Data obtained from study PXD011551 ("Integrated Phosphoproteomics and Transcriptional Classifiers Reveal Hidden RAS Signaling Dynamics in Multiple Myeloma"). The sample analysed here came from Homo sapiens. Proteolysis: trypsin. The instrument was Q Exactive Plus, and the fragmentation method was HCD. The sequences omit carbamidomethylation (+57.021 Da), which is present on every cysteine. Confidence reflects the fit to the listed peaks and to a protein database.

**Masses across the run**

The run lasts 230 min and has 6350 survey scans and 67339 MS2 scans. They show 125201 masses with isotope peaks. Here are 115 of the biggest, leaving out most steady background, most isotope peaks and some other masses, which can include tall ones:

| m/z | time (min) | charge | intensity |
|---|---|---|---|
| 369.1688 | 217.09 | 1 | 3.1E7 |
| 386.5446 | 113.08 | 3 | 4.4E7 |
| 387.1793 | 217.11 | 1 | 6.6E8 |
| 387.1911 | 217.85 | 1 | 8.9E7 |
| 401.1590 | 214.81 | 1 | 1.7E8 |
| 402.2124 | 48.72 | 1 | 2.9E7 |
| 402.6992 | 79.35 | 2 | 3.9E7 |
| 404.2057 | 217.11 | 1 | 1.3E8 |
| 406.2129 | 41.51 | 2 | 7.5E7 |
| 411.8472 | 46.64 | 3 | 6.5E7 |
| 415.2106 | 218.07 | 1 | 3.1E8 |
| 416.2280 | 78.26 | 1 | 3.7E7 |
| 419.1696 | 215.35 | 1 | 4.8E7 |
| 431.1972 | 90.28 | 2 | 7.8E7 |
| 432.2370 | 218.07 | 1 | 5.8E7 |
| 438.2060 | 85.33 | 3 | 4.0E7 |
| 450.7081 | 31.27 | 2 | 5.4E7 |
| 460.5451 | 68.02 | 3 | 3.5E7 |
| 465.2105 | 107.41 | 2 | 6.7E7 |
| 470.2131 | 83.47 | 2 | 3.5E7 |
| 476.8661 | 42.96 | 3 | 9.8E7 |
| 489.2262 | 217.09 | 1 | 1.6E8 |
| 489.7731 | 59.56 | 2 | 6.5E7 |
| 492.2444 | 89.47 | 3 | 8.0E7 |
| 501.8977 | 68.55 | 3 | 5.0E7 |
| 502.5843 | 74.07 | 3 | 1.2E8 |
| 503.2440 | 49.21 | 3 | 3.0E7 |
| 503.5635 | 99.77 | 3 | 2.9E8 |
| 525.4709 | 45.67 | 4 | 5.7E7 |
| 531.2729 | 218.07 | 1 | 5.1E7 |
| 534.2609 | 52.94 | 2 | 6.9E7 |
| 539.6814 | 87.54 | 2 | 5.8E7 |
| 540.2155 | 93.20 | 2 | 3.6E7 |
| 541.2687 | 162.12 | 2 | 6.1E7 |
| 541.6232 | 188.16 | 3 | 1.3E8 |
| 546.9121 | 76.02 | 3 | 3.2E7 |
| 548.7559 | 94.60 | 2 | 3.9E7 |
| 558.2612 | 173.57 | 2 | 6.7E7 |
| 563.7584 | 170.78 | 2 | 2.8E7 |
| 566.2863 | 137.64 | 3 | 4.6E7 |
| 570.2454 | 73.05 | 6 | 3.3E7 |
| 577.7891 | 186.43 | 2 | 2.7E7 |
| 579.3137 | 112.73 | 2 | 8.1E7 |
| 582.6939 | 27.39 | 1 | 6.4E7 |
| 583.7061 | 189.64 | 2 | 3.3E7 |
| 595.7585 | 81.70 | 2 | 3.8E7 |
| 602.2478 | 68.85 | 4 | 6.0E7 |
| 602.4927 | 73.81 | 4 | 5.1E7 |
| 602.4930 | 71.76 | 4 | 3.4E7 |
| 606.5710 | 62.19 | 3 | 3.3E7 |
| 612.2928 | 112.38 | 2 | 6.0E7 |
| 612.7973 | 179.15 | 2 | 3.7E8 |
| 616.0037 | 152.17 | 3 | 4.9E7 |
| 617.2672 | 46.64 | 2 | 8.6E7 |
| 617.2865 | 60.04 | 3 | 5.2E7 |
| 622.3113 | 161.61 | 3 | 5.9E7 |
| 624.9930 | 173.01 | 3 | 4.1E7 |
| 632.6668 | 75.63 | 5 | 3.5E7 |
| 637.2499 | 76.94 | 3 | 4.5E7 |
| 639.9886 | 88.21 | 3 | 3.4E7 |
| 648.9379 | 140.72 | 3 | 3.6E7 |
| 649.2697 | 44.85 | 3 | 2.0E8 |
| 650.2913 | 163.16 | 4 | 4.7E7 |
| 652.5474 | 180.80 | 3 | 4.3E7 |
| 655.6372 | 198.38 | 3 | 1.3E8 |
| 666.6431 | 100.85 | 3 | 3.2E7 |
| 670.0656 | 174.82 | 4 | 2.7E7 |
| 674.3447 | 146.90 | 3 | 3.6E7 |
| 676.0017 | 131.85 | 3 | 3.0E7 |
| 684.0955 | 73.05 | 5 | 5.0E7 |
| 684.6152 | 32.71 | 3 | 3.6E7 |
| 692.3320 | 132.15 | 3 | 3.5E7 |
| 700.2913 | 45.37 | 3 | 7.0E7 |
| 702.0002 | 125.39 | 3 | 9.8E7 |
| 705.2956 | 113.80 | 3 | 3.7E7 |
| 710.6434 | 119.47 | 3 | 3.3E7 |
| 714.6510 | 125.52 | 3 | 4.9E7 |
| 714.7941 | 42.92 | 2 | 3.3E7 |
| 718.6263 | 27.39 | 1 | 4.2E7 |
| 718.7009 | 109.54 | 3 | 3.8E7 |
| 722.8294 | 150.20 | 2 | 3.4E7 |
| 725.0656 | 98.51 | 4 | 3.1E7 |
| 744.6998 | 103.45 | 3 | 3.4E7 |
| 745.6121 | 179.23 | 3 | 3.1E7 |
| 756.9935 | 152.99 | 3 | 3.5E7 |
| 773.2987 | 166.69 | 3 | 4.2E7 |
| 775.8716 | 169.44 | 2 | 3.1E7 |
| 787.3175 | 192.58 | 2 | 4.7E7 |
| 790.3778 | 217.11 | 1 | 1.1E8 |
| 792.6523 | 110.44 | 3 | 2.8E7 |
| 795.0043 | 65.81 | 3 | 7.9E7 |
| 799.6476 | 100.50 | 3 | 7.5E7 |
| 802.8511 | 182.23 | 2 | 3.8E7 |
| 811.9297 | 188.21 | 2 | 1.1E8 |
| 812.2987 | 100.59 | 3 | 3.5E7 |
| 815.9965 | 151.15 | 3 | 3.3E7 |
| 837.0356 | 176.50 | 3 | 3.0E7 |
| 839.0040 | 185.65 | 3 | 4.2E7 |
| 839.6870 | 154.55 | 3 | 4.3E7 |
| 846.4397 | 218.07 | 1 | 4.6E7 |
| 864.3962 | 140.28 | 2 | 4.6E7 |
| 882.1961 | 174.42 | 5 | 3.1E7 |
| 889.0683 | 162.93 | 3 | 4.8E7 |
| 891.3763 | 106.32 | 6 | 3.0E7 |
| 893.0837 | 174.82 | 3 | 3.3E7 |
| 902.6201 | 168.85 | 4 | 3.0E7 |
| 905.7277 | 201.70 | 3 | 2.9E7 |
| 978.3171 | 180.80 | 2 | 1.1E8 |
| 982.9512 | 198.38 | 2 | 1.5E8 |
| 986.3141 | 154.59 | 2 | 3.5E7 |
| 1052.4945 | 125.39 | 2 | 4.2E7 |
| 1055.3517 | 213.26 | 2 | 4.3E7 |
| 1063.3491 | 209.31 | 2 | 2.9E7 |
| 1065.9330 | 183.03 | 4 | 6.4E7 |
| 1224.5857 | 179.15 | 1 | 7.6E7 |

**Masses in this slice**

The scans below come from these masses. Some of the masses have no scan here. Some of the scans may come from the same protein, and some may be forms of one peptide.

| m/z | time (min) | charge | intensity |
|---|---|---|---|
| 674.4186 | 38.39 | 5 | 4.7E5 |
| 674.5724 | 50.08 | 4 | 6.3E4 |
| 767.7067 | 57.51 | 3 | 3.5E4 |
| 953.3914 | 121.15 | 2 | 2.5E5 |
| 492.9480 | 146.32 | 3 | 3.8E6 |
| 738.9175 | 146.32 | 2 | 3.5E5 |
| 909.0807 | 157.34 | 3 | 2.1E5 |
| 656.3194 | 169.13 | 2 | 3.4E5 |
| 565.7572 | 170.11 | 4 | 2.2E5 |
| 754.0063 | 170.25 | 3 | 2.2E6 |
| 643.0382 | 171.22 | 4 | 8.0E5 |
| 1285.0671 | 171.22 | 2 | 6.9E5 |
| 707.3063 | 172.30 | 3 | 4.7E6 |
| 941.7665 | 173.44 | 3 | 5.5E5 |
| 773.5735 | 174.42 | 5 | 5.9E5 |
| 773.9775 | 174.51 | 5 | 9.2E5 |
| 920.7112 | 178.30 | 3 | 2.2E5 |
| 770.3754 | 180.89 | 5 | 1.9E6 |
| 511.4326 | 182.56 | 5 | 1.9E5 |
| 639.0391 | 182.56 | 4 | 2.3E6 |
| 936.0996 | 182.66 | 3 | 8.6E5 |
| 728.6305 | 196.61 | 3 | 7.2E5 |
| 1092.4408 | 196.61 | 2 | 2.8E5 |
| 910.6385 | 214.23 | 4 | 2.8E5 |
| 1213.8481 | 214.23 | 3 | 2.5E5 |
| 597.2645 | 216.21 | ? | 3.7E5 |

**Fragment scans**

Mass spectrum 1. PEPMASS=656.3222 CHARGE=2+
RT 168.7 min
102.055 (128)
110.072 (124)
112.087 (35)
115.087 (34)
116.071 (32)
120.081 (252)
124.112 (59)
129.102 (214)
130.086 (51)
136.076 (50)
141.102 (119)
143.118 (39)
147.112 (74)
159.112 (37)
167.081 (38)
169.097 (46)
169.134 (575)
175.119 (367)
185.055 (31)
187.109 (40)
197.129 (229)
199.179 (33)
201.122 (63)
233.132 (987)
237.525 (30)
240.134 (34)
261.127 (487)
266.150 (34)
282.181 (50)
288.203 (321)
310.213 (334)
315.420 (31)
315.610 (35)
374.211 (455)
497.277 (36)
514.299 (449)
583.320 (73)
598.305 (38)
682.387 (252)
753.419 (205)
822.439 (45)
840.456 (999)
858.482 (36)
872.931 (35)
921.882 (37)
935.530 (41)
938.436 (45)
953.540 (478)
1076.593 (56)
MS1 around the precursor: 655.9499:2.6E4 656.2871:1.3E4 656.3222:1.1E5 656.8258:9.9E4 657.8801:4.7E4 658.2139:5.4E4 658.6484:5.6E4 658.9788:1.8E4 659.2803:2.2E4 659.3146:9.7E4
Likeliest peptide: M[Oxidation]LISAVS[Phospho]PEIR
Match probability: 99%
Could also be: none found
Identified fragments: 102.055: imm. E; 112.087: imm. R-NH3; 175.119: y1+; 197.129: b2-CH4SO+; 201.122: internal IS; 233.132: a2+; 261.127: b2+; 288.203: y2+; 310.213: b3-CH4SO+; 374.211: b3+; 497.277: y4-NH3+; 514.299: y4+; 583.320: y5-H3PO4+; 682.387: y6-H3PO4+; 753.419: y7-H3PO4+; 840.456: y8-H3PO4+; 938.436: y8+; 953.540: y9-H3PO4+

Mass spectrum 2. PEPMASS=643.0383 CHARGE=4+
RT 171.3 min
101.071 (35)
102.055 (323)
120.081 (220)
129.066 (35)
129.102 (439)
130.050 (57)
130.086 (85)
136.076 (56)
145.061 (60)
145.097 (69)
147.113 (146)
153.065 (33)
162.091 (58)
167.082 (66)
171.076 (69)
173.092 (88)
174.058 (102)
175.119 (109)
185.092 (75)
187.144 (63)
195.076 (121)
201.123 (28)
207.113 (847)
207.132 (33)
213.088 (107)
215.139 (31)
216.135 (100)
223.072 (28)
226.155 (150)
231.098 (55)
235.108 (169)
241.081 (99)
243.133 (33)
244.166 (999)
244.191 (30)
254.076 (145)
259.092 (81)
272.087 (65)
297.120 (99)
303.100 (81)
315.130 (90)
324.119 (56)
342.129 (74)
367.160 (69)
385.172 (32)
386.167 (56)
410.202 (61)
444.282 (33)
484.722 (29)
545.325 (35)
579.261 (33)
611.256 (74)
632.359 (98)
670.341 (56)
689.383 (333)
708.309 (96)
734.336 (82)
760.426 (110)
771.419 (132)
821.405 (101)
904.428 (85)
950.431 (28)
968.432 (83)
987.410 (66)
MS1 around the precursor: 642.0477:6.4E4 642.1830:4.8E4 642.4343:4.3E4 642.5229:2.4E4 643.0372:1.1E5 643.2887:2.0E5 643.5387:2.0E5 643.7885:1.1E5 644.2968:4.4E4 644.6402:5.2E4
Likeliest peptide: SFSKEELM[Oxidation]SS[Phospho]DLEETAGSTSIPK
Match probability: 40%
Could also be: SFSKEELM[Oxidation]SSDLEET[Phospho]AGSTSIPK 30%; SFSKEELM[Oxidation]S[Phospho]SDLEETAGSTSIPK 25%
Localization is not certain.
Identified fragments under the best match: 101.071: internal AG-CO; 102.055: imm. E; 120.081: imm. F; 129.066: internal AG; 129.102: y1-H2O+; 130.086: y1-NH3+; 145.061: internal GS; 145.097: internal TA-CO; 147.113: y1+; 173.092: internal TA; 201.123: internal SI; 207.113: a2+; 213.088: internal ET-H2O; 215.139: internal EL-CO; 216.135: internal SK; 226.155: y2-H2O+; 231.098: internal ET; 235.108: b2+; 241.081: internal EE-H2O; 243.133: internal EL; 244.166: y2+; 259.092: internal EE; 444.282: y4+; 484.722: b8++; 545.325: y5+; 632.359: y6+; 689.383: y7+; 708.309: b6+; 760.426: y8+; 821.405: b7+; 950.431: b8-H2O+; 968.432: b8+; 987.410: y18-NH3++

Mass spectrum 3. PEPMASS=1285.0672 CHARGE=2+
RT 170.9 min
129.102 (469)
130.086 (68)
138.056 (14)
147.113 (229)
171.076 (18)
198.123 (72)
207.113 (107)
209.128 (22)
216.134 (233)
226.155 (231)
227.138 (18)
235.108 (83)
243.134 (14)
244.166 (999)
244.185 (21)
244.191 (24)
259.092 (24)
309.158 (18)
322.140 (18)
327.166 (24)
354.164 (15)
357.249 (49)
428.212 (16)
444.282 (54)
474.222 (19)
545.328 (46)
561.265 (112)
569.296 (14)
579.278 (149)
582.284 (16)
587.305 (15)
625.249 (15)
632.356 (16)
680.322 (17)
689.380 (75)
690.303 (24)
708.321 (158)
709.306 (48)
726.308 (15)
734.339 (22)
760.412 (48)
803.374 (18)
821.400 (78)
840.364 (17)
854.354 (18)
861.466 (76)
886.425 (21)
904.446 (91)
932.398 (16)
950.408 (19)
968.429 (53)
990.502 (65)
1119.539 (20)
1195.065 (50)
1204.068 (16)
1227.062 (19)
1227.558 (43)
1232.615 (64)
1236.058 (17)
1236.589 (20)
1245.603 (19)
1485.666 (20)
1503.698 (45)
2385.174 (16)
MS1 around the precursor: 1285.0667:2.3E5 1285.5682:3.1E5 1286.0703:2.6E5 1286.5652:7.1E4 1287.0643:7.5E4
Likeliest peptide: SFSKEELM[Oxidation]SS[Phospho]DLEETAGSTSIPK
Match probability: 70%
Could also be: SFSKEELM[Oxidation]S[Phospho]SDLEETAGSTSIPK 30%
Localization is not certain.
Identified fragments under the best match: 129.102: y1-H2O+; 130.086: y1-NH3+; 147.113: y1+; 198.123: internal SK-H2O; 207.113: a2+; 216.134: internal SK; 226.155: y2-H2O+; 227.138: y2-NH3+; 235.108: b2+; 243.134: internal EL; 244.166: y2+; 259.092: internal EE; 322.140: b3+; 357.249: y3+; 444.282: y4+; 474.222: internal SKEE; 545.328: y5+; 561.265: b5-H2O+; 579.278: b5+; 632.356: y6+; 680.322: a6+; 689.380: y7+; 690.303: b6-H2O+; 708.321: b6+; 760.412: y8+; 821.400: b7+; 861.466: y9+; 968.429: b8+; 990.502: y10+; 1119.539: y11+; 1232.615: y12+; 1236.058: parent-H3PO4++; 1503.698: y15-H3PO4+

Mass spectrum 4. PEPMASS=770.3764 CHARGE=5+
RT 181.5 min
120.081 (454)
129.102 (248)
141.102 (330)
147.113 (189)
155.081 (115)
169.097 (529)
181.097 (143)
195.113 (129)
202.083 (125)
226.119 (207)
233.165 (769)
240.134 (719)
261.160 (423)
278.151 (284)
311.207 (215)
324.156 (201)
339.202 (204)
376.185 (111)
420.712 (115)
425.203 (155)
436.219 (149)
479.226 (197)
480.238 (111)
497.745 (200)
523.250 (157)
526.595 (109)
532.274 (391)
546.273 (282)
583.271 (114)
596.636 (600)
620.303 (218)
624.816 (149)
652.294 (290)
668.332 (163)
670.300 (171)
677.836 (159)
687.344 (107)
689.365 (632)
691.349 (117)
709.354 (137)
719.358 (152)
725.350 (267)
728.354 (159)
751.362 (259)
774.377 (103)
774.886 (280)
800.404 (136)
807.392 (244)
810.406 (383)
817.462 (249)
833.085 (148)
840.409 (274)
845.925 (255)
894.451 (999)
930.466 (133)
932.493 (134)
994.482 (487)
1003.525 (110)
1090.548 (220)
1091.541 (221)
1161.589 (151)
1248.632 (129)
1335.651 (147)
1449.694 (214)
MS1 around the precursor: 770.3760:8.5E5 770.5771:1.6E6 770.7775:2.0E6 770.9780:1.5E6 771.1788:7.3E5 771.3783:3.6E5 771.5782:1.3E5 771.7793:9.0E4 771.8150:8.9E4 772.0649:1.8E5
Likeliest peptide: IFPPETSASVAAT[Phospho]PPPSTASAPAAVNSSASADKPLSNMK
Match probability: 50%
Could also be: IFPPETSAS[Phospho]VAATPPPSTASAPAAVNSSASADKPLSNMK 15%; IFPPETS[Phospho]ASVAATPPPSTASAPAAVNSSASADKPLSNMK 10%; IFPPETSASVAATPPPS[Phospho]TASAPAAVNSSASADKPLSNMK 10%
Localization is not certain.
Identified fragments under the best match: 120.081: imm. F; 129.102: y1-H2O+; 141.102: internal AP-CO; 147.113: y1+; 169.097: internal AP; 195.113: internal PP; 202.083: internal NS; 233.165: a2+; 240.134: internal APA; 261.160: b2+; 278.151: y2+; 324.156: internal PPE; 339.202: internal PAAV; 425.203: internal PPET; 479.226: y4+; 583.271: internal PPETSA; 596.636: y18+++; 624.816: y12++; 668.332: y13++; 689.365: y6+; 725.350: y14++; 774.886: y15++; 800.404: y25+++; 810.406: y16++; 817.462: y7+; 845.925: y17++; 894.451: y18++; 930.466: b9+; 932.493: y8+; 1003.525: y9+; 1090.548: y10+; 1161.589: y11+; 1248.632: y12+; 1335.651: y13+

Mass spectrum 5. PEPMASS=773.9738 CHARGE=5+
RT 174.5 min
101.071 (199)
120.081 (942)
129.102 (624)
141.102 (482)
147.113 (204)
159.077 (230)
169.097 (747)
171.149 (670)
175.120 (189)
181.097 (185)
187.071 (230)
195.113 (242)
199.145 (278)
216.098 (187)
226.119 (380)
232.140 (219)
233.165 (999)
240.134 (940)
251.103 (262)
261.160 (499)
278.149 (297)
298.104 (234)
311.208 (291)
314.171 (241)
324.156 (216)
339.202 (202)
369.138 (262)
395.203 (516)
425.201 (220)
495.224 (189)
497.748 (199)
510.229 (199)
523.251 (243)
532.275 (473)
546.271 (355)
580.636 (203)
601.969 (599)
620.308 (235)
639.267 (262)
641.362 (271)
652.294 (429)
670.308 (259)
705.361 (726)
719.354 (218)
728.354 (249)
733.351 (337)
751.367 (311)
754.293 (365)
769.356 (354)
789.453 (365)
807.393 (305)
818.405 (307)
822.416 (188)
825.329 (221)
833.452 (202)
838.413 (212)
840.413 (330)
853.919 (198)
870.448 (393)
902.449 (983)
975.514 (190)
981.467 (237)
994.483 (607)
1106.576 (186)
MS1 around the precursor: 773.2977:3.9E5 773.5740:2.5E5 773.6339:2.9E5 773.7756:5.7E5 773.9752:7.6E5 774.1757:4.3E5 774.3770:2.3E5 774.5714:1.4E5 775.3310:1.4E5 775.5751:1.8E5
Likeliest peptide: IFPPETSAS[Phospho]VAATPPPSTASAPAAVNSSASADKPLSNM[Oxidation]K picked at isotope +2
Match probability: 30%
Could also be: IFPPETS[Phospho]ASVAATPPPSTASAPAAVNSSASADKPLSNM[Oxidation]K picked at isotope +2 25%; IFPPETSASVAAT[Phospho]PPPSTASAPAAVNSSASADKPLSNM[Oxidation]K picked at isotope +2 20%; IFPPET[Phospho]SASVAATPPPSTASAPAAVNSSASADKPLSNM[Oxidation]K picked at isotope +2 10%
Localization is not certain.
Identified fragments under the best match: 120.081: imm. F; 129.102: y1-H2O+; 147.113: y1+; 233.165: a2+; 240.134: internal APA; 261.160: b2+; 324.156: internal PPE; 339.202: internal PAAV; 425.201: internal PPET; 495.224: y4+; 601.969: y18+++; 641.362: y6-CH4SO+; 705.361: y6+; 733.351: y14++; 818.405: y16++; 833.452: y7+; 853.919: y17++; 870.448: y18-CH4SO++; 902.449: y18++

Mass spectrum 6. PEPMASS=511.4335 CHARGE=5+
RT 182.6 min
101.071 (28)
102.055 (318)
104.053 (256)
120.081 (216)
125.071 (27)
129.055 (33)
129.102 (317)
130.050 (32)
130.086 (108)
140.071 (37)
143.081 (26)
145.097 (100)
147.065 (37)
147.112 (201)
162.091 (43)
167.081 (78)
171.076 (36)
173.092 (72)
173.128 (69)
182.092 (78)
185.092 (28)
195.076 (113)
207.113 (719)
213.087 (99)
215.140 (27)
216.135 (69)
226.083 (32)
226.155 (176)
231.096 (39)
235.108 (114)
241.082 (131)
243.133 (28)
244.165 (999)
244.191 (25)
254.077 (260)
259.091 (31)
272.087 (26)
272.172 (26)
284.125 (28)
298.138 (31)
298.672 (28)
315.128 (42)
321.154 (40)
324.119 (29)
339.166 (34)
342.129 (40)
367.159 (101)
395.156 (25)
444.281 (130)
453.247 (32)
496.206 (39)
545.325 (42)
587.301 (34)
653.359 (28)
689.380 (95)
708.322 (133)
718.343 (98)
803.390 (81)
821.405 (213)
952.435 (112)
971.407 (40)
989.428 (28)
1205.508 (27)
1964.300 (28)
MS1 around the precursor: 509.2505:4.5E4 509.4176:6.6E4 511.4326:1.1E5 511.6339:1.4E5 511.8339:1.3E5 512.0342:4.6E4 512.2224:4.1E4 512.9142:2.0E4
Likeliest peptide: SFSKEELMSSDLEET[Phospho]AGSTSIPK
Match probability: 40%
Could also be: SFSKEELMSS[Phospho]DLEETAGSTSIPK 25%; SFSKEELMS[Phospho]SDLEETAGSTSIPK 20%
Localization is not certain.
Identified fragments under the best match: 102.055: imm. E; 104.053: imm. M; 120.081: imm. F; 129.102: y1-H2O+; 130.086: y1-NH3+; 147.112: y1+; 207.113: a2+; 215.140: internal EL-CO; 216.135: internal SK; 226.155: y2-H2O+; 231.096: internal EE-CO; 235.108: b2+; 241.082: internal EE-H2O; 243.133: internal EL; 244.165: y2+; 259.091: internal EE; 444.281: y4+; 545.325: y5+; 689.380: y7+; 708.322: b6+; 803.390: b7-H2O+; 821.405: b7+; 952.435: b8+

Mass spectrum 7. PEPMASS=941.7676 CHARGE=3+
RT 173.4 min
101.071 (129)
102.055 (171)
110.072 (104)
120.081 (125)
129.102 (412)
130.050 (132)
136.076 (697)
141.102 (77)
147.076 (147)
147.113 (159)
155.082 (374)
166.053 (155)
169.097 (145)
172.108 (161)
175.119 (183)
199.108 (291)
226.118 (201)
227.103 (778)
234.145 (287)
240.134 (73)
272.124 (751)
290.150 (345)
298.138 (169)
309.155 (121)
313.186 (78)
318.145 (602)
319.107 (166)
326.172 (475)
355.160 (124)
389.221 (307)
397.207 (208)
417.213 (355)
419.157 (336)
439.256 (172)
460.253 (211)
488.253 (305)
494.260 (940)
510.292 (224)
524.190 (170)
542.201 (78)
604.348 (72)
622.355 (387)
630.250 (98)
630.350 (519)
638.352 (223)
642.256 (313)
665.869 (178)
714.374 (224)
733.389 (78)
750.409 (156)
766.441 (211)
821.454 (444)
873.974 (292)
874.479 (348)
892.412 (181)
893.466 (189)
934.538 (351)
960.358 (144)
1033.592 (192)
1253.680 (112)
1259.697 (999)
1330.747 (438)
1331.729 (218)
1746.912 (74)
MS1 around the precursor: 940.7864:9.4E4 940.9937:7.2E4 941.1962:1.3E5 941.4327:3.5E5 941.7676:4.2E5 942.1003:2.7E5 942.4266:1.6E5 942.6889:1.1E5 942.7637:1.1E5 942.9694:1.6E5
Likeliest peptide: GDVM[Oxidation]STACGT[Phospho]PGYVAPEVLAQKPYSK picked at isotope +1
Match probability: 60%
Could also be: GDVM[Oxidation]ST[Phospho]ACGTPGYVAPEVLAQKPYSK picked at isotope +1 20%; GDVM[Oxidation]S[Phospho]TACGTPGYVAPEVLAQKPYSK picked at isotope +1 15%
Localization is not certain.
Identified fragments under the best match: 101.071: imm. Q; 102.055: imm. E; 129.102: y1-H2O+; 136.076: imm. Y; 141.102: internal AP-CO; 147.113: y1+; 155.082: internal PG; 169.097: internal AP; 199.108: y3++; 227.103: internal PE; 234.145: y2+; 272.124: b3+; 298.138: internal APE; 313.186: internal LAQ; 318.145: internal PGY; 326.172: internal PEV; 355.160: b4-CH4SO+; 397.207: y3+; 417.213: internal PGYV; 419.157: b4+; 439.256: internal PEVL; 488.253: internal PGYVA; 494.260: y4+; 510.292: internal PEVLA; 604.348: y5-H2O+; 622.355: y5+; 630.350: y11++; 638.352: internal PEVLAQ; 665.869: y12++; 733.389: y6-NH3+; 750.409: y6+; 821.454: y7+; 873.974: y16++; 874.479: y16++ 13C; 934.538: y8+; 1033.592: y9+; 1259.697: y11+; 1330.747: y12+; 1746.912: y16+

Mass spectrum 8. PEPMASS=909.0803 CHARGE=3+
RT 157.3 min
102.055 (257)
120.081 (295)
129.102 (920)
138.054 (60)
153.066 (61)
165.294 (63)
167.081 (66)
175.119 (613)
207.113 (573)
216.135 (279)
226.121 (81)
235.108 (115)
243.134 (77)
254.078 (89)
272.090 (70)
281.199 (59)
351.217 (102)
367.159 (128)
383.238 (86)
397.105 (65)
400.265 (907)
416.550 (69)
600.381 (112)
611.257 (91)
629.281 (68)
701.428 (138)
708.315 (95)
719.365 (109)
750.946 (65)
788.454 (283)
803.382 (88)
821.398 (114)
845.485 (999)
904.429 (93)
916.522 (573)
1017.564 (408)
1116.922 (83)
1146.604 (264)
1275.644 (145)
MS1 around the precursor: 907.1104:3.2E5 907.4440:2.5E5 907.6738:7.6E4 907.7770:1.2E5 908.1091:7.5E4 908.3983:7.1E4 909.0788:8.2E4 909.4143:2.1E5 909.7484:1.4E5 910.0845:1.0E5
Likeliest peptide: SFSKEELM[Oxidation]SS[Phospho]DLEETAGSTSIPKR
Match probability: 50%
Could also be: SFSKEELM[Oxidation]S[Phospho]SDLEETAGSTSIPKR 45%
Localization is not certain.
Identified fragments under the best match: 102.055: imm. E; 120.081: imm. F; 175.119: y1+; 207.113: a2+; 216.135: internal SK; 235.108: b2+; 243.134: internal EL; 351.217: y6++; 383.238: y3-NH3+; 400.265: y3+; 600.381: y5+; 701.428: y6+; 708.315: b6+; 788.454: y7+; 803.382: b7-H2O+; 821.398: b7+; 845.485: y8+; 916.522: y9+; 1017.564: y10+; 1146.604: y11+; 1275.644: y12+

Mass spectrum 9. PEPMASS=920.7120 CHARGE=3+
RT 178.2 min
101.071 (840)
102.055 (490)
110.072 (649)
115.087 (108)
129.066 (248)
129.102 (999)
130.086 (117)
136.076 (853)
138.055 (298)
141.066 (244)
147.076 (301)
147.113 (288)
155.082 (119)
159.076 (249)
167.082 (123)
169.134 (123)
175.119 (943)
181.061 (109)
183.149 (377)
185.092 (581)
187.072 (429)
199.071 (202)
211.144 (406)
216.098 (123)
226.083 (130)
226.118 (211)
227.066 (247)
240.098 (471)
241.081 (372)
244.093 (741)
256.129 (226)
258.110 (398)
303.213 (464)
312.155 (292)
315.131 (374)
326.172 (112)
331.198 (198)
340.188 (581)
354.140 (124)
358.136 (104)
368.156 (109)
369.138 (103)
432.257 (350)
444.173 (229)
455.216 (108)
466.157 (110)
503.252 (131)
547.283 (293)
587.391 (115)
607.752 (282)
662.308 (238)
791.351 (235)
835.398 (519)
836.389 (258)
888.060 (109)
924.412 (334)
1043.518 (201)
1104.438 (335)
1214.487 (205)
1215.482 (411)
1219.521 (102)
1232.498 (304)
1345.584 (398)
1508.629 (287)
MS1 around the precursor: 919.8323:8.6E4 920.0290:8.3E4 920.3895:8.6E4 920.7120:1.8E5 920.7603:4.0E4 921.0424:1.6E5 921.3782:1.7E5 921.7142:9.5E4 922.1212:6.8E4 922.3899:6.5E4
Likeliest peptide: ADQEQQDPLEYLQS[Phospho]DEEDDEKR
Match probability: 99%
Could also be: none found
Identified fragments: 101.071: imm. Q; 102.055: imm. E; 136.076: imm. Y; 159.076: a2+; 175.119: y1+; 187.072: b2+; 303.213: y2+; 315.131: b3+; 326.172: internal DPL; 340.188: internal PLE; 432.257: y3+; 444.173: b4+; 455.216: internal DPLE; 503.252: internal PLEY; 547.283: y4+; 662.308: y5+; 791.351: y6+; 888.060: parent-H3PO4+++; 924.412: y15-H3PO4++; 1104.438: y9-H3PO4+; 1214.487: y19-H2O++; 1232.498: y10-H3PO4+; 1345.584: y11-H3PO4+; 1508.629: y12-H3PO4+

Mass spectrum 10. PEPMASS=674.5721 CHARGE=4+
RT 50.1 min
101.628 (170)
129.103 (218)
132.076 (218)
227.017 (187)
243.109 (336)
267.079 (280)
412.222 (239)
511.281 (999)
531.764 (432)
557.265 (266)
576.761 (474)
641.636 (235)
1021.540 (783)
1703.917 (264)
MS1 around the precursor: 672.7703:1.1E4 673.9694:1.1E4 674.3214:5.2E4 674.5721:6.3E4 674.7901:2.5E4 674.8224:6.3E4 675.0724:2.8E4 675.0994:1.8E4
Likeliest peptide: NQKPS[Phospho]QVN[Deamidated]GAPGSPTEPAGQKQHQK picked at isotope +1
Match probability: 55%
Could also be: none found
Identified fragments: 129.103: y1-H2O+; 243.109: b2+; 412.222: y3+; 511.281: y9++; 1021.540: y9+

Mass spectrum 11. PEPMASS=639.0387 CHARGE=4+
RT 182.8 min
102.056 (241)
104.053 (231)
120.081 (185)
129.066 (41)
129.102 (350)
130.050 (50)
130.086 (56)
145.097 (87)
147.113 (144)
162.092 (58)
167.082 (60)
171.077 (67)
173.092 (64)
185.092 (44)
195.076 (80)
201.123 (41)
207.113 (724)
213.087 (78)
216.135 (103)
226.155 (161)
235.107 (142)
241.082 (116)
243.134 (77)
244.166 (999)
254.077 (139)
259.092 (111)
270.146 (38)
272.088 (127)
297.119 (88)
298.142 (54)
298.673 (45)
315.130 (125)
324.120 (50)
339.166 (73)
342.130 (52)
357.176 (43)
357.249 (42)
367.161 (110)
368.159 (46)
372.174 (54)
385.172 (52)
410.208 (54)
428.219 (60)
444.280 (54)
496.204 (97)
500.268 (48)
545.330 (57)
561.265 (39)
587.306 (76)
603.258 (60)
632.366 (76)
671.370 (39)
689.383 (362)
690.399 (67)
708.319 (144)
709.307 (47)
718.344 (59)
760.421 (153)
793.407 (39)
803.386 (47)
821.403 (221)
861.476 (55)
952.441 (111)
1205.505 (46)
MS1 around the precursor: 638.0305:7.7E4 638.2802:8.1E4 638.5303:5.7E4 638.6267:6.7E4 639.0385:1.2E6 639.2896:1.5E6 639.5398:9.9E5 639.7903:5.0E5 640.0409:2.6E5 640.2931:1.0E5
Likeliest peptide: SFSKEELMSS[Phospho]DLEETAGSTSIPK
Match probability: 50%
Could also be: SFSKEELMS[Phospho]SDLEETAGSTSIPK 45%
Localization is not certain.
Identified fragments under the best match: 102.056: imm. E; 104.053: imm. M; 120.081: imm. F; 129.066: internal AG; 129.102: y1-H2O+; 130.086: y1-NH3+; 145.097: internal TA-CO; 147.113: y1+; 173.092: internal TA; 201.123: internal SI; 207.113: a2+; 216.135: internal SK; 226.155: y2-H2O+; 235.107: b2+; 241.082: internal EE-H2O; 243.134: internal EL; 244.166: y2+; 259.092: internal EE; 357.249: y3+; 372.174: internal EEL; 444.280: y4+; 500.268: internal KEEL; 545.330: y5+; 561.265: b5-H2O+; 632.366: y6+; 671.370: y7-H2O+; 689.383: y7+; 708.319: b6+; 760.421: y8+; 793.407: a7+; 803.386: b7-H2O+; 821.403: b7+; 861.476: y9+; 952.441: b8+

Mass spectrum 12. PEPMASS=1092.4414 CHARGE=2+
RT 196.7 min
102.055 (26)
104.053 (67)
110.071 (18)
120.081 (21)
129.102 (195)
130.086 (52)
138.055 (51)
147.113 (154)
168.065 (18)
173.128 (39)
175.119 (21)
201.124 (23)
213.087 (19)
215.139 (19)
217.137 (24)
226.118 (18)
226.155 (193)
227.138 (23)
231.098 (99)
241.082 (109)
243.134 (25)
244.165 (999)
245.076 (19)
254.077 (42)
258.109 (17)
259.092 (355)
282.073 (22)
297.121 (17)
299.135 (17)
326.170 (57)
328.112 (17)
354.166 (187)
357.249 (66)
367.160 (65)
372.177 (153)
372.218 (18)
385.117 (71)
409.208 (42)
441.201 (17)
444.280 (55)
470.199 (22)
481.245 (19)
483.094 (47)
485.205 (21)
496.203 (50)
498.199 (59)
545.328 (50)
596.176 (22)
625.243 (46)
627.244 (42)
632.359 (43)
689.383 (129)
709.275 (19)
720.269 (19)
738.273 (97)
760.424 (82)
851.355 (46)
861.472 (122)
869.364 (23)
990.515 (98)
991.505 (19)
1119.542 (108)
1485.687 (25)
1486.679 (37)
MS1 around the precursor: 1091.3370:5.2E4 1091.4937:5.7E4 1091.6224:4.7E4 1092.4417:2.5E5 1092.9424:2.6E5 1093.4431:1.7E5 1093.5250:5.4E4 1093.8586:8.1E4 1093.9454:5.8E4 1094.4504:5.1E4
Likeliest peptide: EELMS[Phospho]S[Phospho]DLEETAGSTSIPK
Match probability: 99%
Could also be: none found
Identified fragments: 102.055: a1+; 104.053: imm. M; 129.102: y1-H2O+; 130.086: y1-NH3+; 147.113: y1+; 173.128: internal SI-CO; 201.124: internal SI; 215.139: internal EL-CO; 226.155: y2-H2O+; 227.138: y2-NH3+; 231.098: a2+; 241.082: b2-H2O+; 243.134: internal EL; 244.165: y2+; 259.092: b2+; 354.166: b3-H2O+; 357.249: y3+; 372.177: b3+; 444.280: y4+; 485.205: b4-H2O+; 545.328: y5+; 632.359: y6+; 689.383: y7+; 760.424: y8+; 861.472: y9+; 990.515: y10+; 1119.542: y11+

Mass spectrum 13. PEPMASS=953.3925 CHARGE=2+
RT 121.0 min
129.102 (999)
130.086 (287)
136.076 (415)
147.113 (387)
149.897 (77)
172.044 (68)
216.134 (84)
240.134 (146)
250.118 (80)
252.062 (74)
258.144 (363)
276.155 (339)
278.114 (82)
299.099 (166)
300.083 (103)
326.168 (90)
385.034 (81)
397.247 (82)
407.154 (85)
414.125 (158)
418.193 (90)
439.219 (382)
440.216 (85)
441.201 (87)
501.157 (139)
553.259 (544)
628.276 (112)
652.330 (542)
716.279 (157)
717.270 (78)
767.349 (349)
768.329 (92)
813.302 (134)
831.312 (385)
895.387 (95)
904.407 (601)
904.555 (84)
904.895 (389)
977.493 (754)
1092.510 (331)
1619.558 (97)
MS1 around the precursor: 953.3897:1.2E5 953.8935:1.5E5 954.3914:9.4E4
Likeliest peptide: GGSDDS[Phospho]SKDPIDVNYEK
Match probability: 45%
Could also be: GGSDDSS[Phospho]KDPIDVNYEK 35%; GGS[Phospho]DDSSKDPIDVNYEK 20%
Localization is not certain.
Identified fragments under the best match: 129.102: y1-H2O+; 130.086: y1-NH3+; 136.076: imm. Y; 147.113: y1+; 216.134: internal SK; 250.118: internal NY-CO; 258.144: y2-H2O+; 276.155: y2+; 278.114: internal NY; 299.099: b4-H2O+; 326.168: internal DPI; 407.154: internal NYE; 414.125: b5-H2O+; 439.219: y3+; 501.157: b6-H3PO4+; 553.259: y4+; 628.276: b13-H3PO4++; 652.330: y5+; 716.279: b8-H3PO4+; 767.349: y6+; 831.312: b9-H3PO4+; 904.407: parent-H3PO4++; 977.493: y8+; 1092.510: y9+

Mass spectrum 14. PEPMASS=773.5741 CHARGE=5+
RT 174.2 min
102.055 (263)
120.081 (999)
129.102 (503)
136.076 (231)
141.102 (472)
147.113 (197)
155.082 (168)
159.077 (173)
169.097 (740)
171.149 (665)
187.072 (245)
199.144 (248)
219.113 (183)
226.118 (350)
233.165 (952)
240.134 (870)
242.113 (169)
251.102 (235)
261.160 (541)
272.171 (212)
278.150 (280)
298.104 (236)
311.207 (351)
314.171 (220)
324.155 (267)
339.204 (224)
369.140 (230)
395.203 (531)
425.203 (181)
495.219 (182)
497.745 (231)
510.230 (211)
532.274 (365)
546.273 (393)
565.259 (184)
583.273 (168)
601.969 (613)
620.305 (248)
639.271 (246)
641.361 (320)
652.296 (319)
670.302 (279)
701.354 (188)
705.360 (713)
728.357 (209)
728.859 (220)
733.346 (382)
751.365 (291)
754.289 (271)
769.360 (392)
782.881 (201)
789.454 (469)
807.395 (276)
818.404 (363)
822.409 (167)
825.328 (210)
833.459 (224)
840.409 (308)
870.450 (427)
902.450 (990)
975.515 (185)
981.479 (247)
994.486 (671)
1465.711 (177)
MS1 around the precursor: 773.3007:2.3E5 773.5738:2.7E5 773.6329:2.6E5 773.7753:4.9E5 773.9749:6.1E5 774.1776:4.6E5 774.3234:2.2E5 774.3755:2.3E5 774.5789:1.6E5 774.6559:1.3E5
Likeliest peptide: IFPPETSAS[Phospho]VAATPPPSTASAPAAVNSSASADKPLSNM[Oxidation]K
Match probability: 30%
Could also be: IFPPETS[Phospho]ASVAATPPPSTASAPAAVNSSASADKPLSNM[Oxidation]K 20%; IFPPETSASVAAT[Phospho]PPPSTASAPAAVNSSASADKPLSNM[Oxidation]K 20%; IFPPET[Phospho]SASVAATPPPSTASAPAAVNSSASADKPLSNM[Oxidation]K 10%
Localization is not certain.
Identified fragments under the best match: 102.055: imm. E; 120.081: imm. F; 129.102: y1-H2O+; 147.113: y1+; 233.165: a2+; 240.134: internal APA; 261.160: b2+; 324.155: internal PPE; 339.204: internal PAAV; 425.203: internal PPET; 495.219: y4+; 583.273: internal PPETSA; 601.969: y18+++; 641.361: y6-CH4SO+; 701.354: y14-CH4SO++; 705.360: y6+; 733.346: y14++; 782.881: y15++; 818.404: y16++; 833.459: y7+; 870.450: y18-CH4SO++; 902.450: y18++; 981.479: y20++; 1465.711: y14+

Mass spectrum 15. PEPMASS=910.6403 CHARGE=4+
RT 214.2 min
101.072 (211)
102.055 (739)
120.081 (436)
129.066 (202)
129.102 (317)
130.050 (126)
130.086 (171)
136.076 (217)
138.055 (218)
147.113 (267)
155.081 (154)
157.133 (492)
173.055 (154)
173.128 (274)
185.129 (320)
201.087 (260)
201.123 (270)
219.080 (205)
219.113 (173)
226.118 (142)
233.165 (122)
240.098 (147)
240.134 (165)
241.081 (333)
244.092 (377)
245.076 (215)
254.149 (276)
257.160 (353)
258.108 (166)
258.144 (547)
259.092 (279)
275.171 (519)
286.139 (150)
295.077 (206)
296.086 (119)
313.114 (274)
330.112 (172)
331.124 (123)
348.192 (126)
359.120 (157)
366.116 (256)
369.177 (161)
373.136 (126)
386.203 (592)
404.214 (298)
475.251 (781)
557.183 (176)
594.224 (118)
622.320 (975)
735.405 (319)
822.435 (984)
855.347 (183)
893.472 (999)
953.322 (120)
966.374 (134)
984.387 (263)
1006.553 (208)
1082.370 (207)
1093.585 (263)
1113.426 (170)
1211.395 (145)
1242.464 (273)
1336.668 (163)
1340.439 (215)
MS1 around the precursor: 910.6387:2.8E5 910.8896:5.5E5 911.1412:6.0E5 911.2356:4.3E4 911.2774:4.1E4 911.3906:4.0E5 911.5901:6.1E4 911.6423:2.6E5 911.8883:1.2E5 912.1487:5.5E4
Likeliest peptide: ALGGEDS[Phospho]ENEEELGDEAM[Oxidation]M[Oxidation]ALDQSLASLFAEQK
Match probability: 99%
Could also be: none found
Identified fragments: 101.072: imm. Q; 102.055: imm. E; 120.081: imm. F; 129.102: y1-H2O+; 130.086: y1-NH3+; 147.113: y1+; 157.133: a2+; 173.055: internal GD; 173.128: internal SL-CO; 185.129: b2+; 201.087: internal EA; 201.123: internal SL; 219.080: internal AM[Oxidation]; 219.113: internal FA; 240.098: internal EQ-H2O; 241.081: internal EE-H2O; 244.092: internal EN; 245.076: internal ED; 257.160: y2-H2O+; 258.108: internal EQ; 258.144: y2-NH3+; 259.092: internal EE; 275.171: y2+; 286.139: internal LGD; 295.077: internal M[Oxidation]M[Oxidation]; 313.114: internal DQS-H2O; 331.124: internal DQS; 348.192: internal SLF; 359.120: internal GGED; 366.116: internal AM[Oxidation]M[Oxidation]; 373.136: internal ENE; 386.203: y3-H2O+; 404.214: y3+; 475.251: y4+; 622.320: y5+; 735.405: y6+; 822.435: y7+; 855.347: b9-H3PO4+; 893.472: y8+; 953.322: b9+; 984.387: b10-H3PO4+; 1006.553: y9+; 1082.370: b10+; 1093.585: y10+; 1113.426: b11-H3PO4+; 1211.395: b11+; 1242.464: b12-H3PO4+; 1336.668: y12+; 1340.439: b12+

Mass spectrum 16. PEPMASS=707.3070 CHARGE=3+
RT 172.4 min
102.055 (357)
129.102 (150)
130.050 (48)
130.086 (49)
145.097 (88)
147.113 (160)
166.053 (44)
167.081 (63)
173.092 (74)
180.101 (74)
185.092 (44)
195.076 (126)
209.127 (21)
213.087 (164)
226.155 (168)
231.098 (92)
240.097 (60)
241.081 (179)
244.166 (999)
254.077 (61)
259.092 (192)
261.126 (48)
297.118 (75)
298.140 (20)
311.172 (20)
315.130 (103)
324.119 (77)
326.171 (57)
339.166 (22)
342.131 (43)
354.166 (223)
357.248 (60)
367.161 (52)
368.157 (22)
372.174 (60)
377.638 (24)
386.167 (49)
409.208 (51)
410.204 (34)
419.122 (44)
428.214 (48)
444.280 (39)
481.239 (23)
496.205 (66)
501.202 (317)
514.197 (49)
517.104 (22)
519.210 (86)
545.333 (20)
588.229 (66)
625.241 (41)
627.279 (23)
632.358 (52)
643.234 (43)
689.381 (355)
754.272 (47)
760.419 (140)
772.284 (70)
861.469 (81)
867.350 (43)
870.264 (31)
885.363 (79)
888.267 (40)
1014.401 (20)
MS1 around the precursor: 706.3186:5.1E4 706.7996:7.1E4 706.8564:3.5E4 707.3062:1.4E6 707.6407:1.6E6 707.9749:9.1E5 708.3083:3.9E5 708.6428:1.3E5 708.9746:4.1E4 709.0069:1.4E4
Compared with scan 12, this peptide measures about 63.97 Da lighter. Recurring here: scan 12's y2+, y3+, y4+, y5+, y6+, y7+, y8+ and y9+.
Likeliest peptide: EELM[Oxidation]SS[Phospho]DLEETAGSTSIPK
Match probability: 55%
Could also be: EELM[Oxidation]S[Phospho]SDLEETAGSTSIPK 45%
Localization is not certain.
Identified fragments under the best match: 102.055: a1+; 129.102: y1-H2O+; 130.086: y1-NH3+; 145.097: internal TA-CO; 147.113: y1+; 173.092: internal TA; 226.155: y2-H2O+; 231.098: a2+; 241.081: b2-H2O+; 244.166: y2+; 259.092: b2+; 261.126: internal LM[Oxidation]; 354.166: b3-H2O+; 357.248: y3+; 372.174: b3+; 444.280: y4+; 501.202: b4-H2O+; 519.210: b4+; 545.333: y5+; 588.229: b5-H2O+; 632.358: y6+; 689.381: y7+; 760.419: y8+; 861.469: y9+; 870.264: b7-H2O+; 888.267: b7+

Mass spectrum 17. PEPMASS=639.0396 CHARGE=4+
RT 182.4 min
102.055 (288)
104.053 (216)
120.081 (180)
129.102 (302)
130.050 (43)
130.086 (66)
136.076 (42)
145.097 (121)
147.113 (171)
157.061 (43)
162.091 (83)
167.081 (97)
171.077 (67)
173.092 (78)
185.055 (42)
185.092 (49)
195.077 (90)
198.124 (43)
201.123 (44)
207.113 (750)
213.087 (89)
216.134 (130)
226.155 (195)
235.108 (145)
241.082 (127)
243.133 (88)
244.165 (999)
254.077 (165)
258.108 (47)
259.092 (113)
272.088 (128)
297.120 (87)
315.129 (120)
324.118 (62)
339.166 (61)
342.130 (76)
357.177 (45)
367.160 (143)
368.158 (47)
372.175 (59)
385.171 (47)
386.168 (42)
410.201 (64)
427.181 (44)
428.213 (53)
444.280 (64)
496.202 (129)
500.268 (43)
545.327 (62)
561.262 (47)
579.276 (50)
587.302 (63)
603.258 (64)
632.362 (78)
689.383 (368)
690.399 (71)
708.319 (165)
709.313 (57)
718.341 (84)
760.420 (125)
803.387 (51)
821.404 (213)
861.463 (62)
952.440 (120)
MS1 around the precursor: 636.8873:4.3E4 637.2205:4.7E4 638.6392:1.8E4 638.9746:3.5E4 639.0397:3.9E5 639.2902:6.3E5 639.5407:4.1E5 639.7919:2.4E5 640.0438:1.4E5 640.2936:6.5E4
Relative to scan 12, the neutral mass is about 369.26 Da heavier. Shared peaks include scan 12's y1+, y2+, y4+, y5+, y6+, y7+, y8+ and y9+.
Likeliest peptide: SFSKEELMSS[Phospho]DLEETAGSTSIPK
Match probability: 60%
Could also be: SFSKEELMS[Phospho]SDLEETAGSTSIPK 35%
Localization is not certain.
Identified fragments under the best match: 102.055: imm. E; 104.053: imm. M; 120.081: imm. F; 129.102: y1-H2O+; 130.086: y1-NH3+; 145.097: internal TA-CO; 147.113: y1+; 173.092: internal TA; 198.124: internal SK-H2O; 201.123: internal SI; 207.113: a2+; 216.134: internal SK; 226.155: y2-H2O+; 235.108: b2+; 241.082: internal EE-H2O; 243.133: internal EL; 244.165: y2+; 259.092: internal EE; 372.175: internal EEL; 444.280: y4+; 500.268: internal KEEL; 545.327: y5+; 561.262: b5-H2O+; 579.276: b5+; 632.362: y6+; 689.383: y7+; 708.319: b6+; 760.420: y8+; 803.387: b7-H2O+; 821.404: b7+; 861.463: y9+; 952.440: b8+

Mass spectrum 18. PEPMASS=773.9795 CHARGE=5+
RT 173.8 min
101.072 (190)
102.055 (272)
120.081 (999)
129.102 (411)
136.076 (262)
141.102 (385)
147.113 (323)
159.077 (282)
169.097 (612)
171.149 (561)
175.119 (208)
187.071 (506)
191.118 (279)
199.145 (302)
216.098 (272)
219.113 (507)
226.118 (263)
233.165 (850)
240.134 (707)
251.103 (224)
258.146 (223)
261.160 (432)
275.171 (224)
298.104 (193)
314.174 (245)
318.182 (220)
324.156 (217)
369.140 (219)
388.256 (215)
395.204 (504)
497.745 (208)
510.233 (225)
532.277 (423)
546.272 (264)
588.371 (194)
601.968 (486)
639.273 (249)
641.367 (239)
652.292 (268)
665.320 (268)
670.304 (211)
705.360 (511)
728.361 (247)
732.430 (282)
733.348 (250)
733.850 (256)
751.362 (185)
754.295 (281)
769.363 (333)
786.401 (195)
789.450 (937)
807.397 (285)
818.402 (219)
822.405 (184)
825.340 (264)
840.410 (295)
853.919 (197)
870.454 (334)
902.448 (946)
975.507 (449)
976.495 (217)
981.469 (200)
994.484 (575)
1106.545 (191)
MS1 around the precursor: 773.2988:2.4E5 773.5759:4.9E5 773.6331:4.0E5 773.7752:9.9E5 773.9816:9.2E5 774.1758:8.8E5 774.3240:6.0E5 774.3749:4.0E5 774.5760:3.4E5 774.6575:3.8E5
Likeliest peptide: IFPPETSAS[Phospho]VAATPPPSTASAPAAVNSSASADKPLSNM[Oxidation]K picked at isotope +2
Match probability: 20%
Could also be: IFPPETS[Phospho]ASVAATPPPSTASAPAAVNSSASADKPLSNM[Oxidation]K picked at isotope +2 15%; IFPPETSASVAAT[Phospho]PPPSTASAPAAVNSSASADKPLSNM[Oxidation]K picked at isotope +2 15%; IFPPET[Phospho]SASVAATPPPSTASAPAAVNSSASADKPLSNM[Oxidation]K picked at isotope +2 5%
Localization is not certain.
Identified fragments under the best match: 102.055: imm. E; 120.081: imm. F; 129.102: y1-H2O+; 147.113: y1+; 233.165: a2+; 240.134: internal APA; 261.160: b2+; 324.156: internal PPE; 601.968: y18+++; 705.360: y6+; 733.348: y14++; 733.850: y14++ 13C; 786.401: y16-CH4SO++; 818.402: y16++; 853.919: y17++; 870.454: y18-CH4SO++; 902.448: y18++; 981.469: y20++; 1106.545: y10+

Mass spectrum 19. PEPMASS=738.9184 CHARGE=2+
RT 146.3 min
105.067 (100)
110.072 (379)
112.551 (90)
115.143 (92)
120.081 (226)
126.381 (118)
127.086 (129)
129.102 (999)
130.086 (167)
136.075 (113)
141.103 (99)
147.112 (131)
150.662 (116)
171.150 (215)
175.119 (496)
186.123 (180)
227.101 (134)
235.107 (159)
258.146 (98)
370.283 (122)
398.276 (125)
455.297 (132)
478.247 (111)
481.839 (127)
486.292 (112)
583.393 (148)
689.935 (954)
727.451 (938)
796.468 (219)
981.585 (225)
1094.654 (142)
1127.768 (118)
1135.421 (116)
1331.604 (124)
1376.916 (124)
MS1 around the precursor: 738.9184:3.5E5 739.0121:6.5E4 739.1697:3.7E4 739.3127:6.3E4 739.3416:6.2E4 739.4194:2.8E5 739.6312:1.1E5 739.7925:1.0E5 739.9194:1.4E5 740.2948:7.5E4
Likeliest peptide: KGVLGKS[Phospho]PLSALAR
Match probability: 99%
Could also be: none found
Identified fragments: 175.119: y1+; 186.123: b2+; 370.283: a4+; 398.276: b4+; 455.297: b5+; 583.393: b6+; 689.935: parent-H3PO4++; 727.451: y7+; 796.468: y8-H3PO4+; 981.585: y10-H3PO4+

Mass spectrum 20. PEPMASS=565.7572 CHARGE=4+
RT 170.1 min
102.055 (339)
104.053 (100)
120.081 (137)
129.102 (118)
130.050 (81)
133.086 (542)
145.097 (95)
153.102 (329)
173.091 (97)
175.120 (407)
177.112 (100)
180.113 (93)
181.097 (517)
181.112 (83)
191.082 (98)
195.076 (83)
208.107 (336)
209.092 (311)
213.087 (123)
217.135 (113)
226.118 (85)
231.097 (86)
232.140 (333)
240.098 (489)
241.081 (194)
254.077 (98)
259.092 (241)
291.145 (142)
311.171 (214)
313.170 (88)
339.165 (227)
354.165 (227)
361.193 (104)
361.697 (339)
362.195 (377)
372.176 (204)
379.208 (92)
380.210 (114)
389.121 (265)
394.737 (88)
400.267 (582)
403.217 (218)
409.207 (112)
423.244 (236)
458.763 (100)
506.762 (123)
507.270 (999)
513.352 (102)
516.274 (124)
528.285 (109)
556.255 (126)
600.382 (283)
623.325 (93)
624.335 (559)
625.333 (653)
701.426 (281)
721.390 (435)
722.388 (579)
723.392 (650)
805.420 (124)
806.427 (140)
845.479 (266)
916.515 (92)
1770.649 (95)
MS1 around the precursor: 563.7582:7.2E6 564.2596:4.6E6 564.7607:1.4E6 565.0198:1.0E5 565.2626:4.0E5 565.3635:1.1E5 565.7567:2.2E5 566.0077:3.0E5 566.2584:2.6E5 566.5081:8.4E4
Likeliest peptide: EELMSS[Phospho]DLEETAGSTSIPKR
Match probability: 50%
Could also be: EELMS[Phospho]SDLEETAGSTSIPKR 40%; EELMSSDLEET[Phospho]AGSTSIPKR 5%
Localization is not certain.
Identified fragments under the best match: 102.055: a1+; 104.053: imm. M; 175.120: y1+; 231.097: a2+; 241.081: b2-H2O+; 259.092: b2+; 354.165: b3-H2O+; 372.176: b3+; 394.737: y7++; 400.267: y3+; 423.244: y8++; 458.763: y9++; 513.352: y4+; 600.382: y5+; 701.426: y6+; 845.479: y8+; 916.515: y9+

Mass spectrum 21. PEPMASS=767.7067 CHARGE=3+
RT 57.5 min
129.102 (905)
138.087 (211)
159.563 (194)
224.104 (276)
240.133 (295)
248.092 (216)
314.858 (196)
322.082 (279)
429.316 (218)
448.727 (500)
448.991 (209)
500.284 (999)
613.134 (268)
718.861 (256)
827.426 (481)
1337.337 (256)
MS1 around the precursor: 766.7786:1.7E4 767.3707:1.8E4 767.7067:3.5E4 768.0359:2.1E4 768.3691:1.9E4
Likeliest peptide: KNQKPSQVNGAPGS[Phospho]PTEPAGQK picked at isotope +1
Match probability: 50%
Could also be: KNQKPS[Phospho]QVNGAPGSPTEPAGQK picked at isotope +1 5%
Localization is not certain.
Identified fragments under the best match: 129.102: y1-H2O+; 138.087: y2++; 322.082: internal PGS[Phospho]; 448.727: y9-H3PO4++; 500.284: y5+; 827.426: y8+

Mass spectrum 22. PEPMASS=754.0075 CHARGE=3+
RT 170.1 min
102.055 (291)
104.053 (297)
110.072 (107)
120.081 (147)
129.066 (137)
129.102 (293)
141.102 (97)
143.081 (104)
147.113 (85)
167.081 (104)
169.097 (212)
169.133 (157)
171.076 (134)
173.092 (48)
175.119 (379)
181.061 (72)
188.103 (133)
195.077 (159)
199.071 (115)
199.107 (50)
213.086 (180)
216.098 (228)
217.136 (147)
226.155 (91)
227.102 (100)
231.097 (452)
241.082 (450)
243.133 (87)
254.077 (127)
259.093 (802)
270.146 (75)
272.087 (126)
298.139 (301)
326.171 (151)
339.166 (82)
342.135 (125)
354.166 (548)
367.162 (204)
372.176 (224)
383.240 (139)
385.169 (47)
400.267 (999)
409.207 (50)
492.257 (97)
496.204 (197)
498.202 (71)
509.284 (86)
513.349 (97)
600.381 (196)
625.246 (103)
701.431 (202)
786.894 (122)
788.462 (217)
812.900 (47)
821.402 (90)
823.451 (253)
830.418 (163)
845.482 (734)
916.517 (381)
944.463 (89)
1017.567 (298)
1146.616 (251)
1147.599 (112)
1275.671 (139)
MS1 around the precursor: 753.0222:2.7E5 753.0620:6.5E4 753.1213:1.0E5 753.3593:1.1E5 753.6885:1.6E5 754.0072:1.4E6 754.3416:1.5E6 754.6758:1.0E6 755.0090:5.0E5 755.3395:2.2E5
Likeliest peptide: EELMSS[Phospho]DLEETAGSTSIPKR
Match probability: 90%
Could also be: EELMS[Phospho]SDLEETAGSTSIPKR 5%
Localization is not certain.
Identified fragments under the best match: 102.055: a1+; 104.053: imm. M; 129.066: internal AG; 173.092: internal TA; 175.119: y1+; 216.098: internal AGS; 226.155: internal PK; 231.097: a2+; 241.082: b2-H2O+; 243.133: internal EL; 259.093: b2+; 354.166: b3-H2O+; 372.176: b3+; 383.240: y3-NH3+; 400.267: y3+; 509.284: y10++; 513.349: y4+; 600.381: y5+; 701.431: y6+; 786.894: y15-H3PO4++; 788.462: y7+; 830.418: y16-H3PO4++; 845.482: y8+; 916.517: y9+; 1017.567: y10+; 1146.616: y11+

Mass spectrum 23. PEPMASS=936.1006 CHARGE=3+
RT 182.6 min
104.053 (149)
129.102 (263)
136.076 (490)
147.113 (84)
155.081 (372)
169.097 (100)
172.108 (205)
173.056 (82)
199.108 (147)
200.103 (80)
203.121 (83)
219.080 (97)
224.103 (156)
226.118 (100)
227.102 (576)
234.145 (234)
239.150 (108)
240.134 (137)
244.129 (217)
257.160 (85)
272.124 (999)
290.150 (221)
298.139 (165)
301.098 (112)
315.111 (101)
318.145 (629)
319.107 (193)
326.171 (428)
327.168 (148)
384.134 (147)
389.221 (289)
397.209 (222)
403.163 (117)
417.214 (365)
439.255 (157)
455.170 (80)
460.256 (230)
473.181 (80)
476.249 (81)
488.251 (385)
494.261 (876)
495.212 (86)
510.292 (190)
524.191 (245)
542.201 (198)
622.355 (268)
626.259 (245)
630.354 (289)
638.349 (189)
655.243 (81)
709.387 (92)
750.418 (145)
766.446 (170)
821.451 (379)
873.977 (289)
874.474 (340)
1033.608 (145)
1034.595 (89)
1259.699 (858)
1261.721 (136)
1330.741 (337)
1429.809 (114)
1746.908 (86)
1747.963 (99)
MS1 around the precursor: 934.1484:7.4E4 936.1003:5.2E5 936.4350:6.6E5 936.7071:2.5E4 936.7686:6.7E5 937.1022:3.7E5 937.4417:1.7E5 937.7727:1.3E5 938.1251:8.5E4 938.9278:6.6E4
Likeliest peptide: GDVMSTACGT[Phospho]PGYVAPEVLAQKPYSK
Match probability: 55%
Could also be: GDVMST[Phospho]ACGTPGYVAPEVLAQKPYSK 20%; GDVMS[Phospho]TACGTPGYVAPEVLAQKPYSK 20%
Localization is not certain.
Identified fragments under the best match: 104.053: imm. M; 129.102: y1-H2O+; 136.076: imm. Y; 147.113: y1+; 155.081: internal PG; 169.097: internal AP; 172.108: internal AQ-CO; 173.056: b2+; 199.108: y3++; 200.103: internal AQ; 219.080: internal MS; 227.102: internal PE; 234.145: y2+; 244.129: a3+; 257.160: internal QK; 272.124: b3+; 298.139: internal APE; 318.145: internal PGY; 326.171: internal PEV; 389.221: internal KPY; 397.209: y3+; 403.163: b4+; 417.214: internal PGYV; 439.255: internal PEVL; 476.249: y4-H2O+; 488.251: internal PGYVA; 494.261: y4+; 510.292: internal PEVLA; 622.355: y5+; 630.354: y11++; 638.349: internal PEVLAQ; 750.418: y6+; 821.451: y7+; 873.977: y16++; 874.474: y16++ 13C; 1033.608: y9+; 1259.699: y11+; 1330.741: y12+; 1429.809: y13+

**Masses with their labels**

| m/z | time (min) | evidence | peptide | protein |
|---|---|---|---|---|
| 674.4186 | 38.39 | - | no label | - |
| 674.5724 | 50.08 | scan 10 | NQKPS[Phospho]QVN[Deamidated]GAPGSPTEPAGQKQHQK picked at isotope +1 (uncertain) | MYBBP1A, if the peptide is right |
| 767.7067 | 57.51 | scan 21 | KNQKPSQVNGAPGS[Phospho]PTEPAGQK picked at isotope +1 (uncertain) | MYBBP1A, if the peptide is right |
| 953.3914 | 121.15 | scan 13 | GGSDDS[Phospho]SKDPIDVNYEK (site uncertain) | PARP1 |
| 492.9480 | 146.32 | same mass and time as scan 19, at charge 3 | KGVLGKS[Phospho]PLSALAR | MYBBP1A |
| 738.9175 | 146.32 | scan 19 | KGVLGKS[Phospho]PLSALAR | MYBBP1A |
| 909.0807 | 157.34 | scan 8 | SFSKEELM[Oxidation]SS[Phospho]DLEETAGSTSIPKR (site uncertain) | NOP56 |
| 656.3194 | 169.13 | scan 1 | M[Oxidation]LISAVS[Phospho]PEIR | E2F8 |
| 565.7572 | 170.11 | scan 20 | EELMSS[Phospho]DLEETAGSTSIPKR (site uncertain) | NOP56 |
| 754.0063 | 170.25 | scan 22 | EELMSS[Phospho]DLEETAGSTSIPKR (site uncertain) | NOP56 |
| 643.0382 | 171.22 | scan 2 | SFSKEELM[Oxidation]SS[Phospho]DLEETAGSTSIPK (site uncertain) | NOP56 |
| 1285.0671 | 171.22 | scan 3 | SFSKEELM[Oxidation]SS[Phospho]DLEETAGSTSIPK (site uncertain) | NOP56 |
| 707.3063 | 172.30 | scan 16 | EELM[Oxidation]SS[Phospho]DLEETAGSTSIPK (site uncertain) | NOP56 |
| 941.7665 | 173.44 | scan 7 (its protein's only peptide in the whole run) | GDVM[Oxidation]STACGT[Phospho]PGYVAPEVLAQKPYSK picked at isotope +1 (site uncertain) | CAMK1D (rests on one peptide) |
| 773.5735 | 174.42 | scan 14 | IFPPETSAS[Phospho]VAATPPPSTASAPAAVNSSASADKPLSNM[Oxidation]K (site uncertain) | PARP1 |
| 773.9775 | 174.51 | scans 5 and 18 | IFPPETSAS[Phospho]VAATPPPSTASAPAAVNSSASADKPLSNM[Oxidation]K picked at isotope +2 (only a guess) | PARP1, if the peptide is right |
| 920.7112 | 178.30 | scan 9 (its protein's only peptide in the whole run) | ADQEQQDPLEYLQS[Phospho]DEEDDEKR | ZNF367 (rests on one peptide) |
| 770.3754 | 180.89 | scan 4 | IFPPETSASVAAT[Phospho]PPPSTASAPAAVNSSASADKPLSNMK (site uncertain) | PARP1 |
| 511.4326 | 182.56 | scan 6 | SFSKEELMSSDLEET[Phospho]AGSTSIPK (site uncertain) | NOP56 |
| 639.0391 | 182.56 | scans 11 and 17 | SFSKEELMSS[Phospho]DLEETAGSTSIPK (site uncertain) | NOP56 |
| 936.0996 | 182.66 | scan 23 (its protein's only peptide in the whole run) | GDVMSTACGT[Phospho]PGYVAPEVLAQKPYSK (site uncertain) | CAMK1D (rests on one peptide) |
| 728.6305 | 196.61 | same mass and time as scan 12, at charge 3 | EELMS[Phospho]S[Phospho]DLEETAGSTSIPK | NOP56 |
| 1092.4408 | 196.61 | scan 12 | EELMS[Phospho]S[Phospho]DLEETAGSTSIPK | NOP56 |
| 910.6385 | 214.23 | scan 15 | ALGGEDS[Phospho]ENEEELGDEAM[Oxidation]M[Oxidation]ALDQSLASLFAEQK | MYBBP1A |
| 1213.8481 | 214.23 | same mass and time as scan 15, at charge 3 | ALGGEDS[Phospho]ENEEELGDEAM[Oxidation]M[Oxidation]ALDQSLASLFAEQK | MYBBP1A |
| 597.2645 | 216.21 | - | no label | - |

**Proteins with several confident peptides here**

- Scans 2, 3, 6, 8, 11, 12, 16, 17, 20 and 22: 4 peptides of Nucleolar protein 56 (NOP56, O00567). These scans cover residues 511-534 of its 594 residues.
- Scans 4, 13 and 14: 2 peptides of Poly [ADP-ribose] polymerase 1 (PARP1, P09874). These scans cover residues 356-394 and 780-796 of its 1014 residues. Scans 5 and 18 may belong here too.
- Scans 15 and 19: 2 peptides of Myb-binding protein 1A (MYBBP1A, Q9BQG0). These scans cover residues 769-801 and 1284-1297 of its 1328 residues. Scans 10 and 21 may belong here too.